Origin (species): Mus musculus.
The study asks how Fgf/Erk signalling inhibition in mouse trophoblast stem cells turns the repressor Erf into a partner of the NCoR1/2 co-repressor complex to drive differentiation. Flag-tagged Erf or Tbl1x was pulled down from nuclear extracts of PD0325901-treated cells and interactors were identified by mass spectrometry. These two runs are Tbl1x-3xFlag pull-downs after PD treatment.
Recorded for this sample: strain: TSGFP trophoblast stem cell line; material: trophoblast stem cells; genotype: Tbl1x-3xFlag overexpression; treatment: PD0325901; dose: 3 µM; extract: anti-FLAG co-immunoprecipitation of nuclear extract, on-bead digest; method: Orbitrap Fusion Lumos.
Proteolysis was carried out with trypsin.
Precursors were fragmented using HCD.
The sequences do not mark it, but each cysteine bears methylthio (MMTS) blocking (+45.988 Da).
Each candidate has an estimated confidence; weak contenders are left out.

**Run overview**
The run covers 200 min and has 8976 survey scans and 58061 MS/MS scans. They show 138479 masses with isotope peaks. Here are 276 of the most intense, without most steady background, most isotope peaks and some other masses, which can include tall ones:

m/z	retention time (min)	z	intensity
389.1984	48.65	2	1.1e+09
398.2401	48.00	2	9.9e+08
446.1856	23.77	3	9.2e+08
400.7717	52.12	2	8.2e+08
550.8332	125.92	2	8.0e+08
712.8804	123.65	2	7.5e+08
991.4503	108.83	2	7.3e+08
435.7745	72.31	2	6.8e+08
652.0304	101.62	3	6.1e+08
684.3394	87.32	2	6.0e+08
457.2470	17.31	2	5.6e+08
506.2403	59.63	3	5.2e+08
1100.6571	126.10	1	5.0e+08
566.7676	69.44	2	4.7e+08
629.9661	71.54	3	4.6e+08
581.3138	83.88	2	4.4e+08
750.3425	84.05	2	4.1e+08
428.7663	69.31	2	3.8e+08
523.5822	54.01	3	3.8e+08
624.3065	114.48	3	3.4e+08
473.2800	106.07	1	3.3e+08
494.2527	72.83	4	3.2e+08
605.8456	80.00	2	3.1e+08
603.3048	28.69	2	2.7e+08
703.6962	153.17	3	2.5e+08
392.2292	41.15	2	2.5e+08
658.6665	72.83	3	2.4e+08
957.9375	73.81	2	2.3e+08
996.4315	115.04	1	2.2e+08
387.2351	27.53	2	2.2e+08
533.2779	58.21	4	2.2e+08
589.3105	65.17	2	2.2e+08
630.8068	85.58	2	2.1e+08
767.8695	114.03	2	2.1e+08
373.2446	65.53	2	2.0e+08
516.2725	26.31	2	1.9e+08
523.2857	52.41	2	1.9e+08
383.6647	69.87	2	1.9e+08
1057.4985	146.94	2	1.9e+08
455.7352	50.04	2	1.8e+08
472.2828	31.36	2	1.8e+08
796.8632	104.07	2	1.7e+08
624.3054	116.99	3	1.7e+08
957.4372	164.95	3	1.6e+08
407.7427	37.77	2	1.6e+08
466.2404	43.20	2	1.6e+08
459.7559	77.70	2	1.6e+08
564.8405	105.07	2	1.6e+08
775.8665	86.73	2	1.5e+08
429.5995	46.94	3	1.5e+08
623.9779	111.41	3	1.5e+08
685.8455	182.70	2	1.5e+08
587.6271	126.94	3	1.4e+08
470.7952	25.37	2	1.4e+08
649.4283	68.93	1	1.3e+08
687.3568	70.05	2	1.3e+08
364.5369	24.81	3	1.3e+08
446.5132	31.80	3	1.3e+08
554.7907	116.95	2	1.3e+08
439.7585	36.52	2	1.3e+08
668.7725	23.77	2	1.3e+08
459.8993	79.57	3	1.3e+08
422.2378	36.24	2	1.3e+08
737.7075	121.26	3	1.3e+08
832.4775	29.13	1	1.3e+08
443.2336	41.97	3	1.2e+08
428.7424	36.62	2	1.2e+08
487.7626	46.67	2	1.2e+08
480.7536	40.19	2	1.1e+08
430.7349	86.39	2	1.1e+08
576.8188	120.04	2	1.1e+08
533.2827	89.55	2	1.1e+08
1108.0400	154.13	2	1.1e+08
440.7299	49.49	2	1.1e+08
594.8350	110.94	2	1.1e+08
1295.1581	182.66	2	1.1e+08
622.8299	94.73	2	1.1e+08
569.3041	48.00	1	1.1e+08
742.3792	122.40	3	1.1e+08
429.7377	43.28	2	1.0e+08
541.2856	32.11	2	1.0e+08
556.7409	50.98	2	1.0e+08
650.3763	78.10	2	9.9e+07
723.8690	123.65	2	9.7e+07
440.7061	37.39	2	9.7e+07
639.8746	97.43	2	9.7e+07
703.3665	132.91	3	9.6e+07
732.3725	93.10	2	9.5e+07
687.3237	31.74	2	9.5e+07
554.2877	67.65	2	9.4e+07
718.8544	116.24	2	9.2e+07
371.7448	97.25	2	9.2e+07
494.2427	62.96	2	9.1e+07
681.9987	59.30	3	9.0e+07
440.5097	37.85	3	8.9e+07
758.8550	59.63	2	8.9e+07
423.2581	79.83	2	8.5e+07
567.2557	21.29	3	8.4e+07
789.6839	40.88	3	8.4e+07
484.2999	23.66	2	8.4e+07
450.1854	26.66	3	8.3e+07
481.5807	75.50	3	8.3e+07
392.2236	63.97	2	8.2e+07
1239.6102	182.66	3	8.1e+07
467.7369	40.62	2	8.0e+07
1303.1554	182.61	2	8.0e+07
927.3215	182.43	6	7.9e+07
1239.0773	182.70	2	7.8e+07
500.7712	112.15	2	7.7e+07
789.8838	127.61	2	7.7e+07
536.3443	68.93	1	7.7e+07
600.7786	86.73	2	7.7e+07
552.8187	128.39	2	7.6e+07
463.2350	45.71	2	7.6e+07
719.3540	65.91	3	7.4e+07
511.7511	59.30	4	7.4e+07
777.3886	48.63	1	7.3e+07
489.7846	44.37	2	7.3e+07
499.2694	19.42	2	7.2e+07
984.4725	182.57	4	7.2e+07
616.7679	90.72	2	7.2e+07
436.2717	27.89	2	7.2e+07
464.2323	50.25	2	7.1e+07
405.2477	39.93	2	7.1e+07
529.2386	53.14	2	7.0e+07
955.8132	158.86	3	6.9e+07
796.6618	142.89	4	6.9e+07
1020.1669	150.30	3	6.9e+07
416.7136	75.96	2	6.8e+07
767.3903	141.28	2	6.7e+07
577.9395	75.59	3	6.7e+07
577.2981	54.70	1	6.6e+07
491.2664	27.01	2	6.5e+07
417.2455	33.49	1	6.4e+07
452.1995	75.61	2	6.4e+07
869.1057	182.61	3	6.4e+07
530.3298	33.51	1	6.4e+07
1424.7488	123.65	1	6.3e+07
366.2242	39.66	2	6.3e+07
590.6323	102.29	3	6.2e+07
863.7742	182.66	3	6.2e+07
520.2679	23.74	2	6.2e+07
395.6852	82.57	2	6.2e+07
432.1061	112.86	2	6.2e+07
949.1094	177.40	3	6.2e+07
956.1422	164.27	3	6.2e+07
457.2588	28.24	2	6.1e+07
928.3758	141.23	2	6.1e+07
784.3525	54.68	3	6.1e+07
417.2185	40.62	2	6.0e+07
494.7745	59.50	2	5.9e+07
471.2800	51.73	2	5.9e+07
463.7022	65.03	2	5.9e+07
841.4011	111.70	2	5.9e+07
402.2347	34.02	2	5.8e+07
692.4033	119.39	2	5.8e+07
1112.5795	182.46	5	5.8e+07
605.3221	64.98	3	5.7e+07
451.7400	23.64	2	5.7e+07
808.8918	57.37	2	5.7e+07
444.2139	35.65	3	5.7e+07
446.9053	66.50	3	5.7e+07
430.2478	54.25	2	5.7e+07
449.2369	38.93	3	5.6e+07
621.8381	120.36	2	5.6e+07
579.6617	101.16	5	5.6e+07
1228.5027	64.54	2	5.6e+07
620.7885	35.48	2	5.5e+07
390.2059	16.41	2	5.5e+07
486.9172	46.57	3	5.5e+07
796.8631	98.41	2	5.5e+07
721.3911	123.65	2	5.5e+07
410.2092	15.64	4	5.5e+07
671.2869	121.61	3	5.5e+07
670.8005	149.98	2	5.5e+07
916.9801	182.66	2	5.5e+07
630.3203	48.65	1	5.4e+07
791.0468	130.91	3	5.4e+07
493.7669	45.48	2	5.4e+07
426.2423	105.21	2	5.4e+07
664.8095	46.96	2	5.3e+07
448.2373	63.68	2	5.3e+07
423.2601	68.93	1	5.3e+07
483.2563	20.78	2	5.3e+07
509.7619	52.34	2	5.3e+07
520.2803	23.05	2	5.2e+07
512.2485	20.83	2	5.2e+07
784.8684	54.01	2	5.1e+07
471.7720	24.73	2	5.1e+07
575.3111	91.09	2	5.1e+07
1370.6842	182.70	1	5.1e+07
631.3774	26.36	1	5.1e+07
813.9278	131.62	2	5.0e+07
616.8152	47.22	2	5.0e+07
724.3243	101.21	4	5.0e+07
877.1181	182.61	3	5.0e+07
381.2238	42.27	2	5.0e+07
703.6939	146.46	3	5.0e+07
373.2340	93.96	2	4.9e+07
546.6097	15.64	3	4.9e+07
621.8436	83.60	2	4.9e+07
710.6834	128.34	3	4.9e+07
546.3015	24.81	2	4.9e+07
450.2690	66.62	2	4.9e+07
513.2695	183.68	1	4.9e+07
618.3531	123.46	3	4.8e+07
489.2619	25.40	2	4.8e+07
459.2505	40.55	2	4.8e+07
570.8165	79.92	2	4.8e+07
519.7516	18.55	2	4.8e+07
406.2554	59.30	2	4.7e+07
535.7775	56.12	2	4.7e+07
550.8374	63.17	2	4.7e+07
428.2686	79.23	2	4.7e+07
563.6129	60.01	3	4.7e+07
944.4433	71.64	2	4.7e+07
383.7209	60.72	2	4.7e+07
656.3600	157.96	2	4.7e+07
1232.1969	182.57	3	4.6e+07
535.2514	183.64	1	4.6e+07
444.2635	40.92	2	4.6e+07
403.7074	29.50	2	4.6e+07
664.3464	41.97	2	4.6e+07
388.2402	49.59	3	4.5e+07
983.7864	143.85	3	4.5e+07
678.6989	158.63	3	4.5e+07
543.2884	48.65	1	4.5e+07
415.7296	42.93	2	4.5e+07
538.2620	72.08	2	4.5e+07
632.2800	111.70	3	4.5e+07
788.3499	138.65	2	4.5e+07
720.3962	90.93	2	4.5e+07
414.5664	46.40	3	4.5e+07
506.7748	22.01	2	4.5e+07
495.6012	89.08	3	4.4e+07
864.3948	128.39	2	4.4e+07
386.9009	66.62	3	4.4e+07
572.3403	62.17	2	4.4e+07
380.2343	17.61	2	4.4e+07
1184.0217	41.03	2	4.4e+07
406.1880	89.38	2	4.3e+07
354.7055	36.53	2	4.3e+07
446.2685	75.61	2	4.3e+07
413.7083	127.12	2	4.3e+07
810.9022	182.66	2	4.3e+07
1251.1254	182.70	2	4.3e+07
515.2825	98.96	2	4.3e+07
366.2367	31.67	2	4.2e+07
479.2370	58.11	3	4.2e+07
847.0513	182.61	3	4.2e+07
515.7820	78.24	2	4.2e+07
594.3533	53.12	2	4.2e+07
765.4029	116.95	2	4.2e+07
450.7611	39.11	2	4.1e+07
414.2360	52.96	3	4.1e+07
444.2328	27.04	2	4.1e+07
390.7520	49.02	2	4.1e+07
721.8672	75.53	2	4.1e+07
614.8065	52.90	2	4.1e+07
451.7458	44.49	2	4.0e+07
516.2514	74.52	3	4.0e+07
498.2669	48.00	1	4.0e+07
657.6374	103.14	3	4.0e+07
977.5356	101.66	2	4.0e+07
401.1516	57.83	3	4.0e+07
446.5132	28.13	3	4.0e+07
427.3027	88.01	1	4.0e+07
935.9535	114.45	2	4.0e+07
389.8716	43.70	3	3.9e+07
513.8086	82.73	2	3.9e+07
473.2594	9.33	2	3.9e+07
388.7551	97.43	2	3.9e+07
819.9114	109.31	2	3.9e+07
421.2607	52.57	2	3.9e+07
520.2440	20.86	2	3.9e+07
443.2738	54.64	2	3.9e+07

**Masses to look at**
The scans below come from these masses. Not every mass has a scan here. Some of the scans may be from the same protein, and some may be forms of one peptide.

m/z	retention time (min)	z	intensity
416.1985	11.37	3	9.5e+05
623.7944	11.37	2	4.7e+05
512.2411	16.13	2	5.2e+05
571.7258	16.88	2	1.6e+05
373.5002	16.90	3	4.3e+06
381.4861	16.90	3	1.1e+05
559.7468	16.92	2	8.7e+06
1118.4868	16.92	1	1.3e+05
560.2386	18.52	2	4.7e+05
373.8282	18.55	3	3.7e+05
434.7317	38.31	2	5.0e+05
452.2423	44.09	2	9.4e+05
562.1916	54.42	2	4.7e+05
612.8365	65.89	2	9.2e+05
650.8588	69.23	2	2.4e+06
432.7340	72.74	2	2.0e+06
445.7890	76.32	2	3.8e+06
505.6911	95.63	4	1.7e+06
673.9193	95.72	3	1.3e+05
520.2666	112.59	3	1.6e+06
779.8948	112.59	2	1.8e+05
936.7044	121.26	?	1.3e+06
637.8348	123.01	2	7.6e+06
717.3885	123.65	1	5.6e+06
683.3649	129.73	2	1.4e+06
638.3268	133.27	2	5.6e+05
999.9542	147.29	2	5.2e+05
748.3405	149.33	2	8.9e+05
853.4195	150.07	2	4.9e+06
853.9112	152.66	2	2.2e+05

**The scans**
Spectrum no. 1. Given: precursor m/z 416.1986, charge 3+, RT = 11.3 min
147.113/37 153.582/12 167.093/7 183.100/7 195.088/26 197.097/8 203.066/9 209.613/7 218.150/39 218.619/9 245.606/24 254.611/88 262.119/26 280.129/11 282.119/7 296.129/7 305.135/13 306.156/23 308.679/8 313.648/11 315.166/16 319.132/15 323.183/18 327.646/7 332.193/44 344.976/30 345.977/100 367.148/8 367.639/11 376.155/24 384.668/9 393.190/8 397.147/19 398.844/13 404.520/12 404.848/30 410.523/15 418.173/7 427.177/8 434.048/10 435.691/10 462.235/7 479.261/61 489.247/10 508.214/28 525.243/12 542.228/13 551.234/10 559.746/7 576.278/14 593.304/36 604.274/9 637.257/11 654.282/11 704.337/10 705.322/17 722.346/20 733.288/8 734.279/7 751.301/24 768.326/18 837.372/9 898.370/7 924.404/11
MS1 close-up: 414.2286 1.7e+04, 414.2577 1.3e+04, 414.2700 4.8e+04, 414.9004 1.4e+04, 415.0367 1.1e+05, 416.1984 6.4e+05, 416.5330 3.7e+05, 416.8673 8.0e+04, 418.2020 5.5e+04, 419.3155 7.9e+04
Shortlist:
#1 KGHSDENFNAK | 0.99
Matched peaks: 147.113 y1+; 153.582 b3-NH3++; 167.093 internal GH-CO; 195.088 internal GH; 197.097 b4-NH3++; 203.066 internal SD; 218.150 y2+; 254.611 b5-NH3++; 262.119 internal NF; 282.119 internal GHS; 306.156 b3-NH3+; 315.166 y3-NH3+; 319.132 b6-NH3++; 323.183 b3+; 327.646 b6++; 332.193 y3+; 376.155 b7-NH3++; 384.668 b7++; 393.190 b4-NH3+; 397.147 internal GHSD; 410.523 precursor-NH3+++; 462.235 y4-NH3+; 479.261 y4+; 508.214 b5-NH3+; 525.243 b5+; 542.228 b10-NH3++; 551.234 y10-NH3++; 559.746 y10++; 576.278 y5-NH3+; 593.304 y5+; 637.257 b6-NH3+; 654.282 b6+; 704.337 y6-H2O+; 705.322 y6-NH3+; 722.346 y6+; 751.301 b7-NH3+; 768.326 b7+; 837.372 y7+; 898.370 b8-NH3+; 924.404 y8+

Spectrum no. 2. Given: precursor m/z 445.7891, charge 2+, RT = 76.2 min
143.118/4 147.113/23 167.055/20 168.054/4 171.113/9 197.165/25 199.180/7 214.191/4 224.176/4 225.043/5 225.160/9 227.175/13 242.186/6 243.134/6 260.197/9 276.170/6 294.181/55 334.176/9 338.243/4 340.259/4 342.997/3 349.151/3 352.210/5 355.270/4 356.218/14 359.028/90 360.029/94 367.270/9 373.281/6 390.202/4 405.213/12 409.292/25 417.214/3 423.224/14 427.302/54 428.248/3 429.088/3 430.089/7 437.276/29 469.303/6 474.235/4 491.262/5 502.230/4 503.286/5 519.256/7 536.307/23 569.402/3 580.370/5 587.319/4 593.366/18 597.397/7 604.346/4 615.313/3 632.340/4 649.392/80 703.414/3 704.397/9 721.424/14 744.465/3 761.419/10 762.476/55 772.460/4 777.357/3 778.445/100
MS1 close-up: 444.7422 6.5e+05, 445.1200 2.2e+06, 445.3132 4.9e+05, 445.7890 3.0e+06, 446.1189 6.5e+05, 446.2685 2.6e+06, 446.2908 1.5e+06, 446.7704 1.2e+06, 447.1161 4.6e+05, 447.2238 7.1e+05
Shortlist:
#1 KIILEFK | 0.99
Matched peaks: 147.113 y1+; 214.191 a2+; 224.176 b2-H2O+; 225.160 b2-NH3+; 242.186 b2+; 276.170 y2-H2O+; 294.181 y2+; 338.243 b3-NH3+; 340.259 internal IIL; 355.270 b3+; 356.218 internal ILE; 390.202 internal LEF; 405.213 y3-H2O+; 423.224 y3+; 437.276 precursor-NH3++; 469.303 internal IILE; 503.286 internal ILEF; 536.307 y4+; 569.402 a5+; 580.370 b5-NH3+; 597.397 b5+; 649.392 y5+; 744.465 b6+; 762.476 y6+

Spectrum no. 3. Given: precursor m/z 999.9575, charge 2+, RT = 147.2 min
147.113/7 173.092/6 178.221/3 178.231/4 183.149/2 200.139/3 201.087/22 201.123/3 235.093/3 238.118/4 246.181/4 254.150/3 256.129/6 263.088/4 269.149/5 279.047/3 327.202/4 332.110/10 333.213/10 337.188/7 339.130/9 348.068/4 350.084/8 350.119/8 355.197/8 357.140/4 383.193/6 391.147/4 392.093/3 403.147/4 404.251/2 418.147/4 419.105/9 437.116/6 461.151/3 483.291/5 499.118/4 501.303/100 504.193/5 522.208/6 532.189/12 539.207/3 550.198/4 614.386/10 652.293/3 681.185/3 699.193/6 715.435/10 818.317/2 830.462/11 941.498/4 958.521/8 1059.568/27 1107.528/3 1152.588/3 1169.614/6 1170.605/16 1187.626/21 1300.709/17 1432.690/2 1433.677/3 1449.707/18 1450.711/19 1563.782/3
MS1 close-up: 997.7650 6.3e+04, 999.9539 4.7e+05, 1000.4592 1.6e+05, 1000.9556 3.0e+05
Shortlist:
#1 AECSLCIQTQDTLPASVK | 0.99
Matched peaks: 147.113 y1+; 173.092 a2+; 201.087 b2+; 201.123 internal SL; 235.093 internal LC-CO; 238.118 internal PAS-H2O; 246.181 y2+; 256.129 internal PAS; 263.088 internal LC; 279.047 internal EC; 332.110 internal CSL-H2O; 333.213 y3+; 350.084 b3+; 350.119 internal CSL; 355.197 internal PASV; 391.147 internal CIQ; 404.251 y4+; 419.105 b4-H2O+; 437.116 b4+; 483.291 y5-H2O+; 499.118 internal CSLC; 501.303 y5+; 522.208 a5+; 532.189 b5-H2O+; 550.198 b5+; 614.386 y6+; 681.185 b6-H2O+; 699.193 b6+; 715.435 y7+; 830.462 y8+; 941.498 y9-NH3+; 958.521 y9+; 1059.568 y10+; 1169.614 y11-H2O+; 1170.605 y11-NH3+; 1187.626 y11+; 1300.709 y12+; 1432.690 y13-NH3+; 1449.707 y13+; 1450.711 y13+ isotope

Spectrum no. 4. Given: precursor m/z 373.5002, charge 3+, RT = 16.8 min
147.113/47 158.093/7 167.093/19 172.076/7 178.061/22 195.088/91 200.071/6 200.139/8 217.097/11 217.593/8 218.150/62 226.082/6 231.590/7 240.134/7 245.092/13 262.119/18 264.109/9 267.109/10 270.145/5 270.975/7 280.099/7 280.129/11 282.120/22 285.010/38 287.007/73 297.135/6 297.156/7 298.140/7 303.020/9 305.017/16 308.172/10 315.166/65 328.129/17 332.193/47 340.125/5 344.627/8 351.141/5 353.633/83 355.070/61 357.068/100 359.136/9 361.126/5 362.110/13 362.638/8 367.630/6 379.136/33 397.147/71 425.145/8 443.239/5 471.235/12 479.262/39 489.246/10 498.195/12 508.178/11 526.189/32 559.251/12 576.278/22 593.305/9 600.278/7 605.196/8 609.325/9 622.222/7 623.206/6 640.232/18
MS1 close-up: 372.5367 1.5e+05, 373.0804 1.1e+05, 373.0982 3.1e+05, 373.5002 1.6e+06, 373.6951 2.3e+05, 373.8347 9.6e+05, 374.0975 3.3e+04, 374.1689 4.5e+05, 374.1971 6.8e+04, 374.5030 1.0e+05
Compared with scan 1, the neutral mass is about 128.10 Da lighter. The peaks in common include scan 1's y1+, y2+, y3+, y4+ and y5+. Shifted by that mass: that scan's b3+ to 195.088 (b2+ here), b5+ to 397.147 (b4+ here), b6+ to 526.189 (b5+ here), b7+ to 640.232 (b6+ here).
Shortlist:
#1 GHSDENFNAK | 0.99
Matched peaks: 147.113 y1+; 167.093 a2+; 195.088 b2+; 200.139 y2-H2O+; 218.150 y2+; 240.134 y4++; 262.119 internal NF; 264.109 b3-H2O+; 282.120 b3+; 297.156 y5++; 315.166 y3-NH3+; 332.193 y3+; 340.125 internal HSD; 379.136 b4-H2O+; 397.147 b4+; 479.262 y4+; 498.195 a5+; 508.178 b5-H2O+; 526.189 b5+; 576.278 y5-NH3+; 593.305 y5+; 622.222 b6-H2O+; 623.206 b6-NH3+; 640.232 b6+

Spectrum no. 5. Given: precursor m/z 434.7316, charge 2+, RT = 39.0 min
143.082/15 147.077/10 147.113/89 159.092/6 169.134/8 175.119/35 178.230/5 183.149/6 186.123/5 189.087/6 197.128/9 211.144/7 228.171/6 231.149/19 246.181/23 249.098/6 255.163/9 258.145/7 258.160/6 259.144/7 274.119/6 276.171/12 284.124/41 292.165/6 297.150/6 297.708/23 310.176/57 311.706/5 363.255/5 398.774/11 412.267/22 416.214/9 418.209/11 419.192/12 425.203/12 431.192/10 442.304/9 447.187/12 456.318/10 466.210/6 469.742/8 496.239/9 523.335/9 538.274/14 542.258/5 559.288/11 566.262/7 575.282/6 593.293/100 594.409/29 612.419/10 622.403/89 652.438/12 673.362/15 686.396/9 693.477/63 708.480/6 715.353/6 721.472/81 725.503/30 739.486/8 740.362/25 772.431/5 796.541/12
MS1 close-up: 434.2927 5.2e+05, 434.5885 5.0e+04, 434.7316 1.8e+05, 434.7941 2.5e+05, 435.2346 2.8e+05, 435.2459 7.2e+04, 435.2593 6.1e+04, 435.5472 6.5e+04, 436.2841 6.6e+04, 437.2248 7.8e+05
Shortlist:
#1 KFPADYK | 0.99
Matched peaks: 147.113 y1+; 258.160 b2-H2O+; 259.144 b2-NH3+; 276.171 b2+; 284.124 internal PAD; 292.165 y2-H2O+; 297.150 y5++; 310.176 y2+; 425.203 y3+; 431.192 internal FPAD; 447.187 internal PADY; 496.239 y4+; 542.258 b5-NH3+; 559.288 b5+; 575.282 y5-H2O+; 593.293 y5+; 740.362 y6+

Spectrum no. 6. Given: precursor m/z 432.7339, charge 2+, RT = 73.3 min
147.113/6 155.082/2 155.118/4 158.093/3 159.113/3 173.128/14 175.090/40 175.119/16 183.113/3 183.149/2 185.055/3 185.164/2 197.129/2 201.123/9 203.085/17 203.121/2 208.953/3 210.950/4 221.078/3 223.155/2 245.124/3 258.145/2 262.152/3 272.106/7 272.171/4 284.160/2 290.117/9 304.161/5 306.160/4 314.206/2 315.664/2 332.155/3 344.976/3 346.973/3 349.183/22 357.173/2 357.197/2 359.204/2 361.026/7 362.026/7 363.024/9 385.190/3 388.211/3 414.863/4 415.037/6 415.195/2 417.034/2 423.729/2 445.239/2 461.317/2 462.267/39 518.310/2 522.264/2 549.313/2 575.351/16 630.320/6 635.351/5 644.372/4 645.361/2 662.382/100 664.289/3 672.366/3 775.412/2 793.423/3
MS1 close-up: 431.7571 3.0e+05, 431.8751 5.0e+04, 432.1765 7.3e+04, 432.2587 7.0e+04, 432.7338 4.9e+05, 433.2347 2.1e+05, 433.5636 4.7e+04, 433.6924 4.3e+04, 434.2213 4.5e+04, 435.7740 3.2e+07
Shortlist:
#1 AMSLLSSR | 0.99
Matched peaks: 158.093 y1-NH3+; 173.128 internal SL-CO; 175.090 a2+; 175.119 y1+; 183.113 internal SL-H2O; 201.123 internal SL; 203.085 b2+; 245.124 y2-NH3+; 262.152 y2+; 272.106 b3-H2O+; 290.117 b3+; 314.206 internal SLL; 332.155 y3-NH3+; 349.183 y3+; 385.190 b4-H2O+; 388.211 y7-H2O++; 423.729 precursor-H2O++; 445.239 y4-NH3+; 462.267 y4+; 575.351 y5+; 644.372 y6-H2O+; 645.361 y6-NH3+; 662.382 y6+; 775.412 y7-H2O+; 793.423 y7+

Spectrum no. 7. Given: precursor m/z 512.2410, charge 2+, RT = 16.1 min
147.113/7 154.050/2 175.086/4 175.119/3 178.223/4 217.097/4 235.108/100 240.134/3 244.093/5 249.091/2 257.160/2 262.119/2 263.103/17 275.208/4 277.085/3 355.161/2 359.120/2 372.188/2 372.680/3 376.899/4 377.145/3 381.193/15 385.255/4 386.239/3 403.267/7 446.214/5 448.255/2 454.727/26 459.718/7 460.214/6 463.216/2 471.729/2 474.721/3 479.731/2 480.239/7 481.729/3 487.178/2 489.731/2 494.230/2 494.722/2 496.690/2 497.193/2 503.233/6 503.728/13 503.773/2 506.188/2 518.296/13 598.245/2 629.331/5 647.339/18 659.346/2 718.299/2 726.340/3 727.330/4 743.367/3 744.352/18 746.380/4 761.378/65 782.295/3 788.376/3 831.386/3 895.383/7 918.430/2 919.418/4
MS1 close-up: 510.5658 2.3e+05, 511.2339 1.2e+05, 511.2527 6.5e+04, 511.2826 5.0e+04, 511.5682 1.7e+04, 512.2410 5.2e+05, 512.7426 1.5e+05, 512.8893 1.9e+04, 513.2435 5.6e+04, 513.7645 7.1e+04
Shortlist:
#1 DFNEDQKK | 0.99
Matched peaks: 147.113 y1+; 235.108 a2+; 244.093 internal NE; 257.160 internal QK; 262.119 internal FN; 263.103 b2+; 275.208 y2+; 359.120 internal NED; 372.188 y6-H2O++; 372.680 y6-NH3++; 377.145 b3+; 381.193 y6++; 385.255 y3-H2O+; 386.239 y3-NH3+; 403.267 y3+; 446.214 y7-NH3++; 454.727 y7++; 487.178 internal NEDQ; 503.233 precursor-H2O++; 503.728 precursor-NH3++; 506.188 b4+; 518.296 y4+; 629.331 y5-H2O+; 647.339 y5+; 743.367 y6-H2O+; 744.352 y6-NH3+; 761.378 y6+

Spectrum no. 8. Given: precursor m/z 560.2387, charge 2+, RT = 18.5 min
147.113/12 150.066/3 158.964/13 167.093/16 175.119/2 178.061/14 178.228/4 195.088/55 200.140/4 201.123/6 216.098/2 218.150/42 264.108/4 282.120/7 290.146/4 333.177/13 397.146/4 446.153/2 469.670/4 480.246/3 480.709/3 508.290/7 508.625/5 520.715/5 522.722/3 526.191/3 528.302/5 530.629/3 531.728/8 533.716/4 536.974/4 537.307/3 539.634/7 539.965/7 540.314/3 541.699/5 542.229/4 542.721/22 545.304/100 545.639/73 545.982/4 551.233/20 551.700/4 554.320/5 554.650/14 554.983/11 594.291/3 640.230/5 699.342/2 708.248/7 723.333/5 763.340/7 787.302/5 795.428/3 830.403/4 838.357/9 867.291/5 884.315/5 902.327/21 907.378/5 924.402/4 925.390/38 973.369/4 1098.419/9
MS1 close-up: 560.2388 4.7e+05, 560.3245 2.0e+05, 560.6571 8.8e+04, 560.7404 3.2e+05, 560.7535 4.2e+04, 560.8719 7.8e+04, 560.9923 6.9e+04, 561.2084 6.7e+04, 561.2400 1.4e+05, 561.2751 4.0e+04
Compared with scan 4, the neutral mass is about 0.98 Da heavier. The peaks in common include that scan's b2+, b3+, b4+, b5+, b6+, y1+ and y2+. Shifted by that mass: that scan's y3+ to 333.177, y4+ to 480.246, y5+ to 594.291.
Shortlist:
#1 GHSDENFN[Deamidated]AK | 0.99
Matched peaks: 147.113 y1+; 167.093 a2+; 195.088 b2+; 200.140 y2-H2O+; 201.123 y2-NH3+; 218.150 y2+; 264.108 b3-H2O+; 282.120 b3+; 333.177 y3+; 397.146 b4+; 446.153 internal SDEN; 480.246 y4+; 522.722 y9-H2O++; 526.191 b5+; 531.728 y9++; 551.233 precursor-H2O++; 594.291 y5+; 640.230 b6+; 723.333 y6+; 787.302 b7+; 838.357 y7+; 884.315 b8-H2O+; 902.327 b8+; 907.378 y8-H2O+; 925.390 y8+; 973.369 b9+

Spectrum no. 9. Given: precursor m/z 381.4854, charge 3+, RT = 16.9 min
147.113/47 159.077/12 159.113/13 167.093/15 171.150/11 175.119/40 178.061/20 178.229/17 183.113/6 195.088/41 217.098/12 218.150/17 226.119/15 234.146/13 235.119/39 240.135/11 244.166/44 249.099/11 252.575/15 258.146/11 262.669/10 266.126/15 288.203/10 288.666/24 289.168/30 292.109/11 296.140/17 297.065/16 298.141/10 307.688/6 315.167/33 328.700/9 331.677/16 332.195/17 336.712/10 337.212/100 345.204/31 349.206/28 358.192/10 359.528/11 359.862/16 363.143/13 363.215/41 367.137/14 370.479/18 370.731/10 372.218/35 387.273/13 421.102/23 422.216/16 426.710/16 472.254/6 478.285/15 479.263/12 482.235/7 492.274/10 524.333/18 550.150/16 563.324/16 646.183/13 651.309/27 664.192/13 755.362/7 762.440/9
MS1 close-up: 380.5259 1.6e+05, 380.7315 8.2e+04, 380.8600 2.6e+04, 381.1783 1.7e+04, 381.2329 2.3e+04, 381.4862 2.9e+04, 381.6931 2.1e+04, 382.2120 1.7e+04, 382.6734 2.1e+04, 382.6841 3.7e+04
Against scan 4, the neutral mass is about 23.96 Da heavier. Shared peaks include scan 4's b2+, y1+, y2+, y3+, y4+ and y4++. Shifted by that mass: that scan's b4+ to 421.102, b5+ to 550.150, b6+ to 664.192.
Shortlist:
#1 GHSDENFNAK with an aluminium ion in place of three protons (+23.958 Da); the site is not settled | 0.90
Matched peaks: 147.113 y1+; 167.093 a2+; 195.088 b2+; 218.150 y2+; 240.135 y4++; 315.167 y3-NH3+; 332.195 y3+; 421.102 b4+; 479.263 y4+; 550.150 b5+; 646.183 b6-H2O+; 664.192 b6+

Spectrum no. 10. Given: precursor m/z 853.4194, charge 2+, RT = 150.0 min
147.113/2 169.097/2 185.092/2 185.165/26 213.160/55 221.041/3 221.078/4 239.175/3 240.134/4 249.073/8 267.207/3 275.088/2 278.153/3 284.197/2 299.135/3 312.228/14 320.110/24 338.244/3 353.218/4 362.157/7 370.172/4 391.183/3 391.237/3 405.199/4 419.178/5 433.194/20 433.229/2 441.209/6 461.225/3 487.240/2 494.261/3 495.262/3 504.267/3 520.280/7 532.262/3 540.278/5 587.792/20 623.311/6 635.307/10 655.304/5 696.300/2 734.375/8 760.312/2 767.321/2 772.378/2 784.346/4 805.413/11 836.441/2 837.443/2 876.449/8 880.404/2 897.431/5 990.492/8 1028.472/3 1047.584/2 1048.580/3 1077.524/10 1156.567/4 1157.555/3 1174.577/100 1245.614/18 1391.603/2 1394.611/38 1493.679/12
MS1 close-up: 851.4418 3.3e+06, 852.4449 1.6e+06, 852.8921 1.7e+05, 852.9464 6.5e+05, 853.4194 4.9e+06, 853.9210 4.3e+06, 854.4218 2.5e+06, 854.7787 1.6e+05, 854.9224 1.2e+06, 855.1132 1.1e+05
Shortlist:
#1 VLVCAPSNAAVDELMK | 0.99
Matched peaks: 147.113 y1+; 169.097 internal AP; 185.092 internal PS; 185.165 a2+; 213.160 b2+; 221.041 internal CA; 221.078 internal VC-CO; 249.073 internal VC; 278.153 y2+; 299.135 internal PSN; 312.228 b3+; 320.110 internal VCA; 362.157 internal LVC; 370.172 internal APSN; 391.237 y3+; 433.194 internal LVCA; 433.229 a4+; 441.209 internal PSNAA; 461.225 b4+; 487.240 y9-NH3++; 504.267 a5+; 520.280 y4+; 532.262 b5+; 540.278 internal PSNAAV; 587.792 y11++; 623.311 y12++; 635.307 y5+; 734.375 y6+; 805.413 y7+; 876.449 y8+; 990.492 y9+; 1077.524 y10+; 1156.567 y11-H2O+; 1157.555 y11-NH3+; 1174.577 y11+; 1245.614 y12+; 1394.611 y13+; 1493.679 y14+

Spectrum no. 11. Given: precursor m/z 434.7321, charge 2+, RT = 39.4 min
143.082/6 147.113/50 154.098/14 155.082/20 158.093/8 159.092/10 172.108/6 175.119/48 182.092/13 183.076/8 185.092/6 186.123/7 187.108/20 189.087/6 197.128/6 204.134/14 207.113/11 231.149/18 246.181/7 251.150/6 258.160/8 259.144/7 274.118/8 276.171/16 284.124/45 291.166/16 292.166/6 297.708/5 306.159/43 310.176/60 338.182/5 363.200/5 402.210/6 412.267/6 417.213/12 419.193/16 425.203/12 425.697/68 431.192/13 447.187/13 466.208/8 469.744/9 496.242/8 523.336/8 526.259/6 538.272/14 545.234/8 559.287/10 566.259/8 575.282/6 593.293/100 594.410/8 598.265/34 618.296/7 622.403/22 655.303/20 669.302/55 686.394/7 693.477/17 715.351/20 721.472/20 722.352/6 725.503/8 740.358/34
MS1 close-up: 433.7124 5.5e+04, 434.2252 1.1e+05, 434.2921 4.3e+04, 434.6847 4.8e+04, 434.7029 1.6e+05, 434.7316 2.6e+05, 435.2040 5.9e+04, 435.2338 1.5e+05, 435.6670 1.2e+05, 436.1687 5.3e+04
Same precursor as scan 5 and at about the same time. The peaks in common include that scan's b2+, b5+, y1+, y2+, y3+, y4+, y5+ and y6+.
Shortlist:
#1 KFPADYK | 0.99
Matched peaks: 147.113 y1+; 258.160 b2-H2O+; 259.144 b2-NH3+; 276.171 b2+; 284.124 internal PAD; 292.166 y2-H2O+; 310.176 y2+; 425.203 y3+; 431.192 internal FPAD; 447.187 internal PADY; 496.242 y4+; 559.287 b5+; 575.282 y5-H2O+; 593.293 y5+; 722.352 b6+; 740.358 y6+

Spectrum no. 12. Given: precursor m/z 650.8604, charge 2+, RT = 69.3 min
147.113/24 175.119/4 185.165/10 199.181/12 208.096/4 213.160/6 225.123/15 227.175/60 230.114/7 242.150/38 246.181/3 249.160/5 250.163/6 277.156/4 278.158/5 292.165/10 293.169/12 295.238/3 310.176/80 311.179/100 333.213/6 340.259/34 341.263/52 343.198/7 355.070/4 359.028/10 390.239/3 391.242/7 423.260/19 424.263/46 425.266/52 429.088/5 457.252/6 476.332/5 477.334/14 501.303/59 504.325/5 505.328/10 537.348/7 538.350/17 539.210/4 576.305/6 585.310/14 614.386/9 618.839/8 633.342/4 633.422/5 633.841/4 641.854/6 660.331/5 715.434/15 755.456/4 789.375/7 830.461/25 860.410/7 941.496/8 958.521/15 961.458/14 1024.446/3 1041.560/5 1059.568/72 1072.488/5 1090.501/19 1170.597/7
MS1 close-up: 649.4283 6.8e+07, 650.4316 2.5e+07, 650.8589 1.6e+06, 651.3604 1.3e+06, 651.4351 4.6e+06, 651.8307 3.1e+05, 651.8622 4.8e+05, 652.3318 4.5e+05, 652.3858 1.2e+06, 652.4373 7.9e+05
Compared with scan 3, the neutral mass is about 698.19 Da lighter. Recurring here: scan 3's y2+, y3+, y5+, y6+, y7+, y8+, y9+ and y10+.
Shortlist:
#1 IQTQDTLPASVK | 0.99
Matched peaks: 147.113 y1+; 225.123 b2-NH3+; 242.150 b2+; 246.181 y2+; 333.213 y3+; 343.198 b3+; 501.303 y5+; 585.310 y11-H2O++; 614.386 y6+; 641.854 precursor-H2O++; 715.434 y7+; 830.461 y8+; 941.496 y9-NH3+; 958.521 y9+; 1041.560 y10-H2O+; 1059.568 y10+; 1170.597 y11-NH3+

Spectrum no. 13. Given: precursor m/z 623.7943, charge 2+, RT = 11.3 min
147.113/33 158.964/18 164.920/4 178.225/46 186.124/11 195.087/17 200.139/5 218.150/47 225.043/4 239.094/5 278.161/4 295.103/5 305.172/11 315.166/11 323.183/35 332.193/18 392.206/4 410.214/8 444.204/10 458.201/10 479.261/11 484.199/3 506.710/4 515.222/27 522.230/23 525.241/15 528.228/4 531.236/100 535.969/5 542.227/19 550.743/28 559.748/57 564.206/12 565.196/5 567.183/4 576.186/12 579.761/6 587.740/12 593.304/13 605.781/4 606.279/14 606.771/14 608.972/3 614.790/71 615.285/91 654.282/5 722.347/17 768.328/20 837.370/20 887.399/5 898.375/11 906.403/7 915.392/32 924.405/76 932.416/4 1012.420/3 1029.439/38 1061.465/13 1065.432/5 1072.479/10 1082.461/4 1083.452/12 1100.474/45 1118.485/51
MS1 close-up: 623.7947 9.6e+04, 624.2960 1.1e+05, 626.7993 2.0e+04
The same neutral mass as scan 1, in a different charge state and at about the same time. Shared peaks include scan 1's y2+, y3+, y4+, y5+, y6+, y7+, y8+ and y10++.
Shortlist:
#1 KGHSDENFNAK | 0.99
Matched peaks: 147.113 y1+; 186.124 b2+; 195.087 internal GH; 200.139 y2-H2O+; 218.150 y2+; 305.172 b3-H2O+; 315.166 y3-NH3+; 323.183 b3+; 332.193 y3+; 392.206 b4-H2O+; 410.214 b4+; 458.201 b8++; 479.261 y4+; 506.710 b9-NH3++; 515.222 b9++; 522.230 y9-H2O++; 525.241 b5+; 531.236 y9++; 542.227 b10-NH3++; 550.743 b10++; 559.748 y10++; 593.304 y5+; 614.790 precursor-H2O++; 615.285 precursor-NH3++; 654.282 b6+; 722.347 y6+; 768.328 b7+; 837.370 y7+; 887.399 a8+; 898.375 b8-NH3+; 906.403 y8-H2O+; 915.392 b8+; 924.405 y8+; 1012.420 b9-NH3+; 1029.439 b9+; 1061.465 y9+; 1072.479 a10+; 1082.461 b10-H2O+; 1083.452 b10-NH3+; 1100.474 b10+; 1118.485 y10+

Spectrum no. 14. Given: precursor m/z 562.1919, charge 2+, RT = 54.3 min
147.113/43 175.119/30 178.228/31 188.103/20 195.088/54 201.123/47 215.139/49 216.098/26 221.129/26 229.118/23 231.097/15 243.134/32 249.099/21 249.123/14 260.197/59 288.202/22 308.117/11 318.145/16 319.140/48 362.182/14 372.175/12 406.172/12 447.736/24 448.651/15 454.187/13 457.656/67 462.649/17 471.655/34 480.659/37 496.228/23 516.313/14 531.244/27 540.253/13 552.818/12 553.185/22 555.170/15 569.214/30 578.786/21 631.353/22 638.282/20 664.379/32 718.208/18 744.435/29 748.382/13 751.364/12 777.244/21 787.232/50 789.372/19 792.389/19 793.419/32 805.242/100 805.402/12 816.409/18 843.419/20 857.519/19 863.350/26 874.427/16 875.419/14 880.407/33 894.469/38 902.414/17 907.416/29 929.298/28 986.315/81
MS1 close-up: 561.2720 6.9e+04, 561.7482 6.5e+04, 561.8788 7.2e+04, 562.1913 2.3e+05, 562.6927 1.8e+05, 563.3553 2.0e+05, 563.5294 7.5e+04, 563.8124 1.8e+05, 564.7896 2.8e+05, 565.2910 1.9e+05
Shortlist:
#1 HGMQDCSHY | 0.99
Matched peaks: 195.088 b2+; 308.117 b3-H2O+; 319.140 y2+; 406.172 y3+; 454.187 b4+; 462.649 b8-H2O++; 471.655 b8++; 553.185 precursor-H2O++; 555.170 y4+; 569.214 b5+; 718.208 b6+; 777.244 a7+; 787.232 b7-H2O+; 805.242 b7+; 929.298 y7+; 986.315 y8+

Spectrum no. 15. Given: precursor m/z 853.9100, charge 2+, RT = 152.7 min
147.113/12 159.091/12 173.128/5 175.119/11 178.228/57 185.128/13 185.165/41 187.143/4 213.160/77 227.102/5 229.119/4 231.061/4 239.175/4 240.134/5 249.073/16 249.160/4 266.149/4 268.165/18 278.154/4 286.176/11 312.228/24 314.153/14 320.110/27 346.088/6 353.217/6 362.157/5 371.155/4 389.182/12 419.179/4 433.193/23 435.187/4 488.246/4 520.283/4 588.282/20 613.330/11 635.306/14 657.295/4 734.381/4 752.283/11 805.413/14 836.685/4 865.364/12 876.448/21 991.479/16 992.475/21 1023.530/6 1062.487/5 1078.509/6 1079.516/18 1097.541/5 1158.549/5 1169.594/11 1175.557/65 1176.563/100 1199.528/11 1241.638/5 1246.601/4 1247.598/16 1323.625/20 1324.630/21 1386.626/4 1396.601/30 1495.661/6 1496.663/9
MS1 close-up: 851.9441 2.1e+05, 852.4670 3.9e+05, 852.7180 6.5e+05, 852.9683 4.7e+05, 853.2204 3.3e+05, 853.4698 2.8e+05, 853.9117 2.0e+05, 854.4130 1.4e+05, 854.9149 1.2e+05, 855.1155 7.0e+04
Against scan 10, the neutral mass is about 0.98 Da heavier. The peaks in common include scan 10's b3+, y1+, y2+, y4+, y5+, y6+, y7+ and y8+. Moved by the same mass, divided by the ion's charge: that scan's y9+ to 991.479, y10+ to 1078.509, y11+ to 1175.557, y11++ to 588.282, y12+ to 1246.601.
Shortlist:
#1 VLVCAPSN[Deamidated]AAVDELMK | 0.99
Matched peaks: 147.113 y1+; 185.165 a2+; 213.160 b2+; 278.154 y2+; 312.228 b3+; 320.110 internal VCA; 362.157 internal LVC; 371.155 internal APSN[Deamidated]; 433.193 internal LVCA; 520.283 y4+; 588.282 y11++; 635.306 y5+; 734.381 y6+; 805.413 y7+; 876.448 y8+; 991.479 y9+; 1078.509 y10+; 1158.549 y11-NH3+; 1175.557 y11+; 1246.601 y12+

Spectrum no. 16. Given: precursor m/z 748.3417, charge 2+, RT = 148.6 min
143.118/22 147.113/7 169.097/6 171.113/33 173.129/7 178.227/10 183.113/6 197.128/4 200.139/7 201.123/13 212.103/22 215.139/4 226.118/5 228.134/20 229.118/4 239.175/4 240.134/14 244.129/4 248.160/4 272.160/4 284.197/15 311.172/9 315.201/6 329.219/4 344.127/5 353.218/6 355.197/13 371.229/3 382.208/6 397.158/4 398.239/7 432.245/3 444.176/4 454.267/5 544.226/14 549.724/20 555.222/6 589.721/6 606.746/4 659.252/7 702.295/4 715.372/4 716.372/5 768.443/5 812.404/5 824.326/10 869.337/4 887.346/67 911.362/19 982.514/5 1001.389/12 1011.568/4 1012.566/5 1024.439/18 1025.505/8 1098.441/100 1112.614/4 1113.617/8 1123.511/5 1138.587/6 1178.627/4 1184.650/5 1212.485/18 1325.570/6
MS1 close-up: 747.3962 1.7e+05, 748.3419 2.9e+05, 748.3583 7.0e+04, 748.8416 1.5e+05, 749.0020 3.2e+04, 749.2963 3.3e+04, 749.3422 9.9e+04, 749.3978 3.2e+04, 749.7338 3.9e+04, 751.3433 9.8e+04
Shortlist:
#1 AVLNPNPMDFCTK | 0.99
Matched peaks: 143.118 a2+; 147.113 y1+; 171.113 b2+; 200.139 internal LN-CO; 212.103 internal NP; 228.134 internal LN; 248.160 y2+; 284.197 b3+; 344.127 internal PMD; 397.158 y3+; 398.239 b4+; 444.176 y7++; 544.226 y4+; 549.724 y9++; 555.222 internal PNPMD; 606.746 y10++; 659.252 y5+; 702.295 internal PNPMDF; 869.337 y7-H2O+; 887.346 y7+; 1001.389 y8+; 1098.441 y9+; 1212.485 y10+; 1325.570 y11+

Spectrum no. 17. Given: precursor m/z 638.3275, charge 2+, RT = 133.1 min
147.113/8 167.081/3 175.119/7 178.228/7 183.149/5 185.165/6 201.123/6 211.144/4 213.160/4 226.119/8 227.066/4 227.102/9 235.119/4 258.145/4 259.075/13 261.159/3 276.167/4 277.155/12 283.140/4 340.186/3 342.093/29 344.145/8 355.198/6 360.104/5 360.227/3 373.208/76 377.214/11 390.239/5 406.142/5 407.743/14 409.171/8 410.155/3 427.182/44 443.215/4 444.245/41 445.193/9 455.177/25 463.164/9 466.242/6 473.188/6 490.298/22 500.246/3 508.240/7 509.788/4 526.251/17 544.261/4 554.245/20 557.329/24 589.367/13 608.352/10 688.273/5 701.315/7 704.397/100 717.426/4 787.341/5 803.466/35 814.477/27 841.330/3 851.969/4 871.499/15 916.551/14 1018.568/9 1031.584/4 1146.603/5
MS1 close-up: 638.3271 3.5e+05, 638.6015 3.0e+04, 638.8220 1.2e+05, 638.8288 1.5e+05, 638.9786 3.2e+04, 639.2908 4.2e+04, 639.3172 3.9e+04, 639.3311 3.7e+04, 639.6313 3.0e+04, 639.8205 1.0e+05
Shortlist:
#1 EN[Deamidated]DLVFLAPEK | 0.99
Matched peaks: 147.113 y1+; 185.165 internal LV-CO; 213.160 internal LV; 227.066 b2-H2O+; 227.102 internal PE; 258.145 y2-H2O+; 261.159 internal FL; 342.093 b3-H2O+; 344.145 internal N[Deamidated]DL; 355.198 y3-H2O+; 360.104 b3+; 360.227 internal LVF; 373.208 y3+; 443.215 internal N[Deamidated]DLV; 444.245 y4+; 445.193 a4+; 455.177 b4-H2O+; 473.188 b4+; 554.245 b5-H2O+; 557.329 y5+; 701.315 b6-H2O+; 704.397 y6+; 803.466 y7+; 916.551 y8+; 1031.584 y9+; 1146.603 y10+

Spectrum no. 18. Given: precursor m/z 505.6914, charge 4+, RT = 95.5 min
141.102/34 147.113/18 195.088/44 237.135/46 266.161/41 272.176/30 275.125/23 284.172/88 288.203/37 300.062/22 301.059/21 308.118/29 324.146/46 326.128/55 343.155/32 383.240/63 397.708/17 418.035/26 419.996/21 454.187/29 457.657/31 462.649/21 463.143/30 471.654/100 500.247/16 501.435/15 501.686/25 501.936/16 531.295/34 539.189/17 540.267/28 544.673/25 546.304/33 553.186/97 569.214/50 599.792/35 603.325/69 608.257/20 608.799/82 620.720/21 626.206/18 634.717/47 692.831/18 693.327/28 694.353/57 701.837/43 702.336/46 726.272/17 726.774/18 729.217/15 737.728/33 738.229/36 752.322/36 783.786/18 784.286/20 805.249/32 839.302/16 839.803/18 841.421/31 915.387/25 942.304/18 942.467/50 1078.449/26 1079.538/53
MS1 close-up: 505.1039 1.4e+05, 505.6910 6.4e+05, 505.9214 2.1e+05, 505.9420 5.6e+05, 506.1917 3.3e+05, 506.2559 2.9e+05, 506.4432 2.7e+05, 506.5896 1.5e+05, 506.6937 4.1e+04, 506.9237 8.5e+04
Compared with scan 14, the neutral mass is about 896.37 Da heavier. The peaks in common include that scan's b2+, b4+, b5+, b7+ and b8++.
Shortlist:
#1 HGMQDCSHYYCGYVHK | 0.99
Matched peaks: 147.113 y1+; 195.088 b2+; 237.135 internal VH; 266.161 y2-H2O+; 284.172 y2+; 308.118 b3-H2O+; 326.128 b3+; 383.240 y3+; 454.187 b4+; 462.649 b8-H2O++; 463.143 b8-NH3++; 471.654 b8++; 501.435 precursor-NH3++++; 501.686 precursor-NH3++++ isotope; 501.936 precursor-NH3++++ 2nd isotope; 544.673 b9-NH3++; 546.304 y4+; 553.186 b9++; 569.214 b5+; 603.325 y5+; 608.257 y9++; 626.206 b10-NH3++; 634.717 b10++; 726.272 y11++; 726.774 y11++ isotope; 729.217 b12-NH3++; 737.728 b12++; 738.229 b12++ isotope; 752.322 y6+; 783.786 y12++; 784.286 y12++ isotope; 805.249 b7+; 839.302 y13-NH3++; 839.803 y13-NH3++ isotope; 915.387 y7+; 942.304 b8+; 1078.449 y8+

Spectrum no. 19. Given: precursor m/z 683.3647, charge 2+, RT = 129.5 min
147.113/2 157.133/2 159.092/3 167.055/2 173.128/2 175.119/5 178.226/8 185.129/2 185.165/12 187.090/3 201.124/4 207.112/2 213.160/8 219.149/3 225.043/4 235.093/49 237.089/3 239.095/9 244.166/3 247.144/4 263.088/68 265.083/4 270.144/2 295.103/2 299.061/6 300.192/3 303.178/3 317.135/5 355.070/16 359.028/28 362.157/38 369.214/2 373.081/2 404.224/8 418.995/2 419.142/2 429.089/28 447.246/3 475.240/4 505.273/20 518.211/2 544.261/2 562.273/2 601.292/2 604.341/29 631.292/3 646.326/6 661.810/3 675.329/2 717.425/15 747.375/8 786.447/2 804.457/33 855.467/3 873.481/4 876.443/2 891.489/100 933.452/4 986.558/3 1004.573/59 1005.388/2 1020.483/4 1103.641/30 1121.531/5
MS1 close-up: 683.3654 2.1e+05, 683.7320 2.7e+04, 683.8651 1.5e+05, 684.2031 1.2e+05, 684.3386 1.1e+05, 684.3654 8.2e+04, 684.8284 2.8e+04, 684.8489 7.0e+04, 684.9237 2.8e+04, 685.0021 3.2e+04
Shortlist:
#1 CIVISSLVTTQR | 0.99
Matched peaks: 173.128 internal IS-CO; 175.119 y1+; 185.165 internal IV-CO; 201.124 internal IS; 213.160 internal IV; 235.093 a2+; 263.088 b2+; 300.192 internal VIS; 303.178 y2+; 362.157 b3+; 404.224 y3+; 447.246 a4+; 475.240 b4+; 505.273 y4+; 544.261 b5-H2O+; 562.273 b5+; 604.341 y5+; 631.292 b6-H2O+; 717.425 y6+; 786.447 y7-H2O+; 804.457 y7+; 873.481 y8-H2O+; 891.489 y8+; 986.558 y9-H2O+; 1004.573 y9+; 1103.641 y10+

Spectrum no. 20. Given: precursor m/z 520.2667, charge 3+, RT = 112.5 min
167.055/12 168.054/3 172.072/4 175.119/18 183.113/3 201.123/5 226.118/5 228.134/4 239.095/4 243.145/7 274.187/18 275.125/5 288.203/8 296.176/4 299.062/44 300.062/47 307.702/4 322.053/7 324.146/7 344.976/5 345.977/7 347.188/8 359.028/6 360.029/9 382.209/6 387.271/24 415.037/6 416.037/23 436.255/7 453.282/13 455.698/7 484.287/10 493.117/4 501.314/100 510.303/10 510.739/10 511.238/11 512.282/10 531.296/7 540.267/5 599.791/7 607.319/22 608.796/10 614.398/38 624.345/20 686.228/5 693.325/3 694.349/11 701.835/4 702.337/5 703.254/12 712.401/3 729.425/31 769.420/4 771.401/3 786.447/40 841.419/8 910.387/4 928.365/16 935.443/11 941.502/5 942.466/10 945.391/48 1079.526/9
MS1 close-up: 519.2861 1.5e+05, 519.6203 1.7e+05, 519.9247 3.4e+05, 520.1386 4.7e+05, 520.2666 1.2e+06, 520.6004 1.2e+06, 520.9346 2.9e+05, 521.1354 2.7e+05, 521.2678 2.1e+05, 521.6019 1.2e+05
Shortlist:
#1 KNPLGNCGDINLVR | 0.99
Matched peaks: 172.072 internal GN; 175.119 y1+; 226.118 b2-NH3+; 228.134 internal IN; 243.145 b2+; 274.187 y2+; 307.702 y5++; 322.053 internal CGD; 382.209 internal NPLG; 387.271 y3+; 436.255 b4-NH3+; 453.282 b4+; 484.287 y4-NH3+; 501.314 y4+; 510.303 b5+; 607.319 b6-NH3+; 614.398 y5+; 624.345 b6+; 712.401 y6-NH3+; 729.425 y6+; 769.420 y7-NH3+; 786.447 y7+; 928.365 b9-NH3+; 935.443 y8+; 945.391 b9+

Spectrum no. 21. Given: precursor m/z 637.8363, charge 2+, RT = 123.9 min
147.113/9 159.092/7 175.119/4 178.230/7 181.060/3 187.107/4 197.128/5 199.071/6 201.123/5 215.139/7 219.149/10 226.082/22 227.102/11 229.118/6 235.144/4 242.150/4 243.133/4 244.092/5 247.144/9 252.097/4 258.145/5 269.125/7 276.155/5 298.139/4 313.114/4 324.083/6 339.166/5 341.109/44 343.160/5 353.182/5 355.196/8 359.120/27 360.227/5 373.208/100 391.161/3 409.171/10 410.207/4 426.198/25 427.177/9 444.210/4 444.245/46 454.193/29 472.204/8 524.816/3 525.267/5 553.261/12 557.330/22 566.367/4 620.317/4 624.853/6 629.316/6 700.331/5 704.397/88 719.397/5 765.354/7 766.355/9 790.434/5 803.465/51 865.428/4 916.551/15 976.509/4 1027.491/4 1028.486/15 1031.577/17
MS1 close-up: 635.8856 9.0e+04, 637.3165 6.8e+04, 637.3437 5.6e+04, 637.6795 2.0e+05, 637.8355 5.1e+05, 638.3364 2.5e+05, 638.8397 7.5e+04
Compared with scan 17, this peptide measures about 0.98 Da lighter. The peaks in common include scan 17's y1+, y3+, y4+, y5+, y6+, y7+, y8+ and y9+. Shifted by that mass: that scan's b3+ to 359.120, b4+ to 472.204.
Shortlist:
#1 ENDLVFLAPEK | 0.99
Matched peaks: 147.113 y1+; 201.123 internal DL-CO; 219.149 internal VF-CO; 226.082 b2-H2O+; 227.102 internal PE; 229.118 internal DL; 244.092 b2+; 247.144 internal VF; 258.145 y2-H2O+; 276.155 y2+; 298.139 internal APE; 341.109 b3-H2O+; 343.160 internal NDL; 355.196 y3-H2O+; 359.120 b3+; 360.227 internal LVF; 373.208 y3+; 444.210 a4+; 444.245 y4+; 454.193 b4-H2O+; 472.204 b4+; 553.261 b5-H2O+; 557.330 y5+; 629.316 precursor-NH3++; 700.331 b6-H2O+; 704.397 y6+; 803.465 y7+; 916.551 y8+; 1031.577 y9+

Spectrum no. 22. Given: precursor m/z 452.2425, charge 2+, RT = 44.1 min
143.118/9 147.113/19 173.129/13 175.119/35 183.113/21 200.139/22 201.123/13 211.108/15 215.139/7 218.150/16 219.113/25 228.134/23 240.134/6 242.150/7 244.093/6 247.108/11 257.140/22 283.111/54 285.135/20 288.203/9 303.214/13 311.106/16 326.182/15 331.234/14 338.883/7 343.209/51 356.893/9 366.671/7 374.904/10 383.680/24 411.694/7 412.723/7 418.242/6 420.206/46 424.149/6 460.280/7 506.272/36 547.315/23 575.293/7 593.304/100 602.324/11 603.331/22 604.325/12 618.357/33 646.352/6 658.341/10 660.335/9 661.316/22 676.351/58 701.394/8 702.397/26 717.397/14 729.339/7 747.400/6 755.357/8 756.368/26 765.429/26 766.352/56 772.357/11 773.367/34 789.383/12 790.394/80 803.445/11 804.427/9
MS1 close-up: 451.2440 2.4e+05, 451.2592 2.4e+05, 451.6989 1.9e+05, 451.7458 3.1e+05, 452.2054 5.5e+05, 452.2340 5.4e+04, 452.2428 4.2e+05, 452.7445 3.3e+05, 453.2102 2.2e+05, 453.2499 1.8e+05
Shortlist:
#1 LNESELAK | 0.99
Matched peaks: 147.113 y1+; 200.139 a2+; 201.123 y2-NH3+; 211.108 b2-NH3+; 218.150 y2+; 228.134 b2+; 331.234 y3+; 460.280 y4+; 658.341 y6-H2O+; 676.351 y6+; 773.367 y7-NH3+; 790.394 y7+

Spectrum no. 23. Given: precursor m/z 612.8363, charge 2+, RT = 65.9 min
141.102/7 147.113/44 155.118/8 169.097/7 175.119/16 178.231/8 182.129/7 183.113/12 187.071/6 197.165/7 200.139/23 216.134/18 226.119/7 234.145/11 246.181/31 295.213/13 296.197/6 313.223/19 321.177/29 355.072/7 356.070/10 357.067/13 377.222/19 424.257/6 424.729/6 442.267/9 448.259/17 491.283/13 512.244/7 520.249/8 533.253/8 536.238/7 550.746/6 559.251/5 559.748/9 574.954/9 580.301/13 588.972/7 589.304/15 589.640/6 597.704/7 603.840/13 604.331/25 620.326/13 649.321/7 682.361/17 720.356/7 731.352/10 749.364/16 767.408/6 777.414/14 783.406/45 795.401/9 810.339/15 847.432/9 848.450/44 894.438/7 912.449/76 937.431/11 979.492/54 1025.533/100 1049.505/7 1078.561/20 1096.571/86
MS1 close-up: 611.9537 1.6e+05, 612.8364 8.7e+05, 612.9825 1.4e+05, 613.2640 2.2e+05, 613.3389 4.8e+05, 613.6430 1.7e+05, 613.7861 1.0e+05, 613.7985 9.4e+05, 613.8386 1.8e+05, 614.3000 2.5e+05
Shortlist:
#1 KAIETAYAMVK | 0.99
Matched peaks: 147.113 y1+; 182.129 b2-H2O+; 183.113 b2-NH3+; 200.139 b2+; 246.181 y2+; 295.213 b3-H2O+; 296.197 b3-NH3+; 313.223 b3+; 377.222 y3+; 424.257 b4-H2O+; 424.729 b8++; 442.267 b4+; 448.259 y4+; 682.361 y6+; 777.414 b7+; 783.406 y7+; 848.450 b8+; 894.438 y8-H2O+; 912.449 y8+; 979.492 b9+; 1025.533 y9+; 1078.561 b10+; 1096.571 y10+

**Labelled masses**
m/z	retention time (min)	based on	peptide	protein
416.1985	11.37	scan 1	KGHSDENFNAK	Setx
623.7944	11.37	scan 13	KGHSDENFNAK	Setx
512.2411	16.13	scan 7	DFNEDQKK	Setx
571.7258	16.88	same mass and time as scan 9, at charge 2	GHSDENFNAK and an aluminium ion in place of three protons (+23.958 Da), position not fixed by the fragments	Setx
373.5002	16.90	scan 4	GHSDENFNAK	Setx
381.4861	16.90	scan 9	GHSDENFNAK + an aluminium ion in place of three protons (+23.958 Da) (site open)	Setx
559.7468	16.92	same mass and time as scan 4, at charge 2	GHSDENFNAK	Setx
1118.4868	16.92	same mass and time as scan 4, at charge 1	GHSDENFNAK	Setx
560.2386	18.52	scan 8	GHSDENFN[Deamidated]AK	Setx
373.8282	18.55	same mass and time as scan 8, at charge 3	GHSDENFN[Deamidated]AK	Setx
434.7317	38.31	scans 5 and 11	KFPADYK	Setx
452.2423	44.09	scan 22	LNESELAK	Setx
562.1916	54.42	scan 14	HGMQDCSHY	Setx
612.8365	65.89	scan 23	KAIETAYAMVK	Setx
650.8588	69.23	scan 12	IQTQDTLPASVK	Setx
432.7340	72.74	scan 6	AMSLLSSR	Setx
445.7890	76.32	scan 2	KIILEFK	Setx
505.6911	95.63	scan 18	HGMQDCSHYYCGYVHK	Setx
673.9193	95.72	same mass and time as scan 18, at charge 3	HGMQDCSHYYCGYVHK	Setx
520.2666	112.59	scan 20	KNPLGNCGDINLVR	Setx
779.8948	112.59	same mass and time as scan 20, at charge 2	KNPLGNCGDINLVR	Setx
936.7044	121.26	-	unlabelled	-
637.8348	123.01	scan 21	ENDLVFLAPEK	Setx
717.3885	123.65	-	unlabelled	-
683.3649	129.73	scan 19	CIVISSLVTTQR	Setx
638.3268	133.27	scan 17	EN[Deamidated]DLVFLAPEK	Setx
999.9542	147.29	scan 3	AECSLCIQTQDTLPASVK	Setx
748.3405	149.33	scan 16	AVLNPNPMDFCTK	Setx
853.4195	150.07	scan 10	VLVCAPSNAAVDELMK	Setx
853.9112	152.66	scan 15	VLVCAPSN[Deamidated]AAVDELMK	Setx

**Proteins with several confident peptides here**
- Scans 1, 2, 3, 4, 5, 6, 7, 8, 9, 10, 11, 12, 13, 14, 15, 16, 17, 18, 19, 20, 21, 22 and 23: 17 peptides of Probable helicase senataxin (Setx, A2AKX3). These scans cover residues 1760-1766, 1775-1782, 1788-1798, 1804-1819, 1831-1848, 1853-1864, 1868-1875, 1881-1893, 1909-1926, 1963-1973, 1979-2001 and 2008-2021 of its 2646 residues.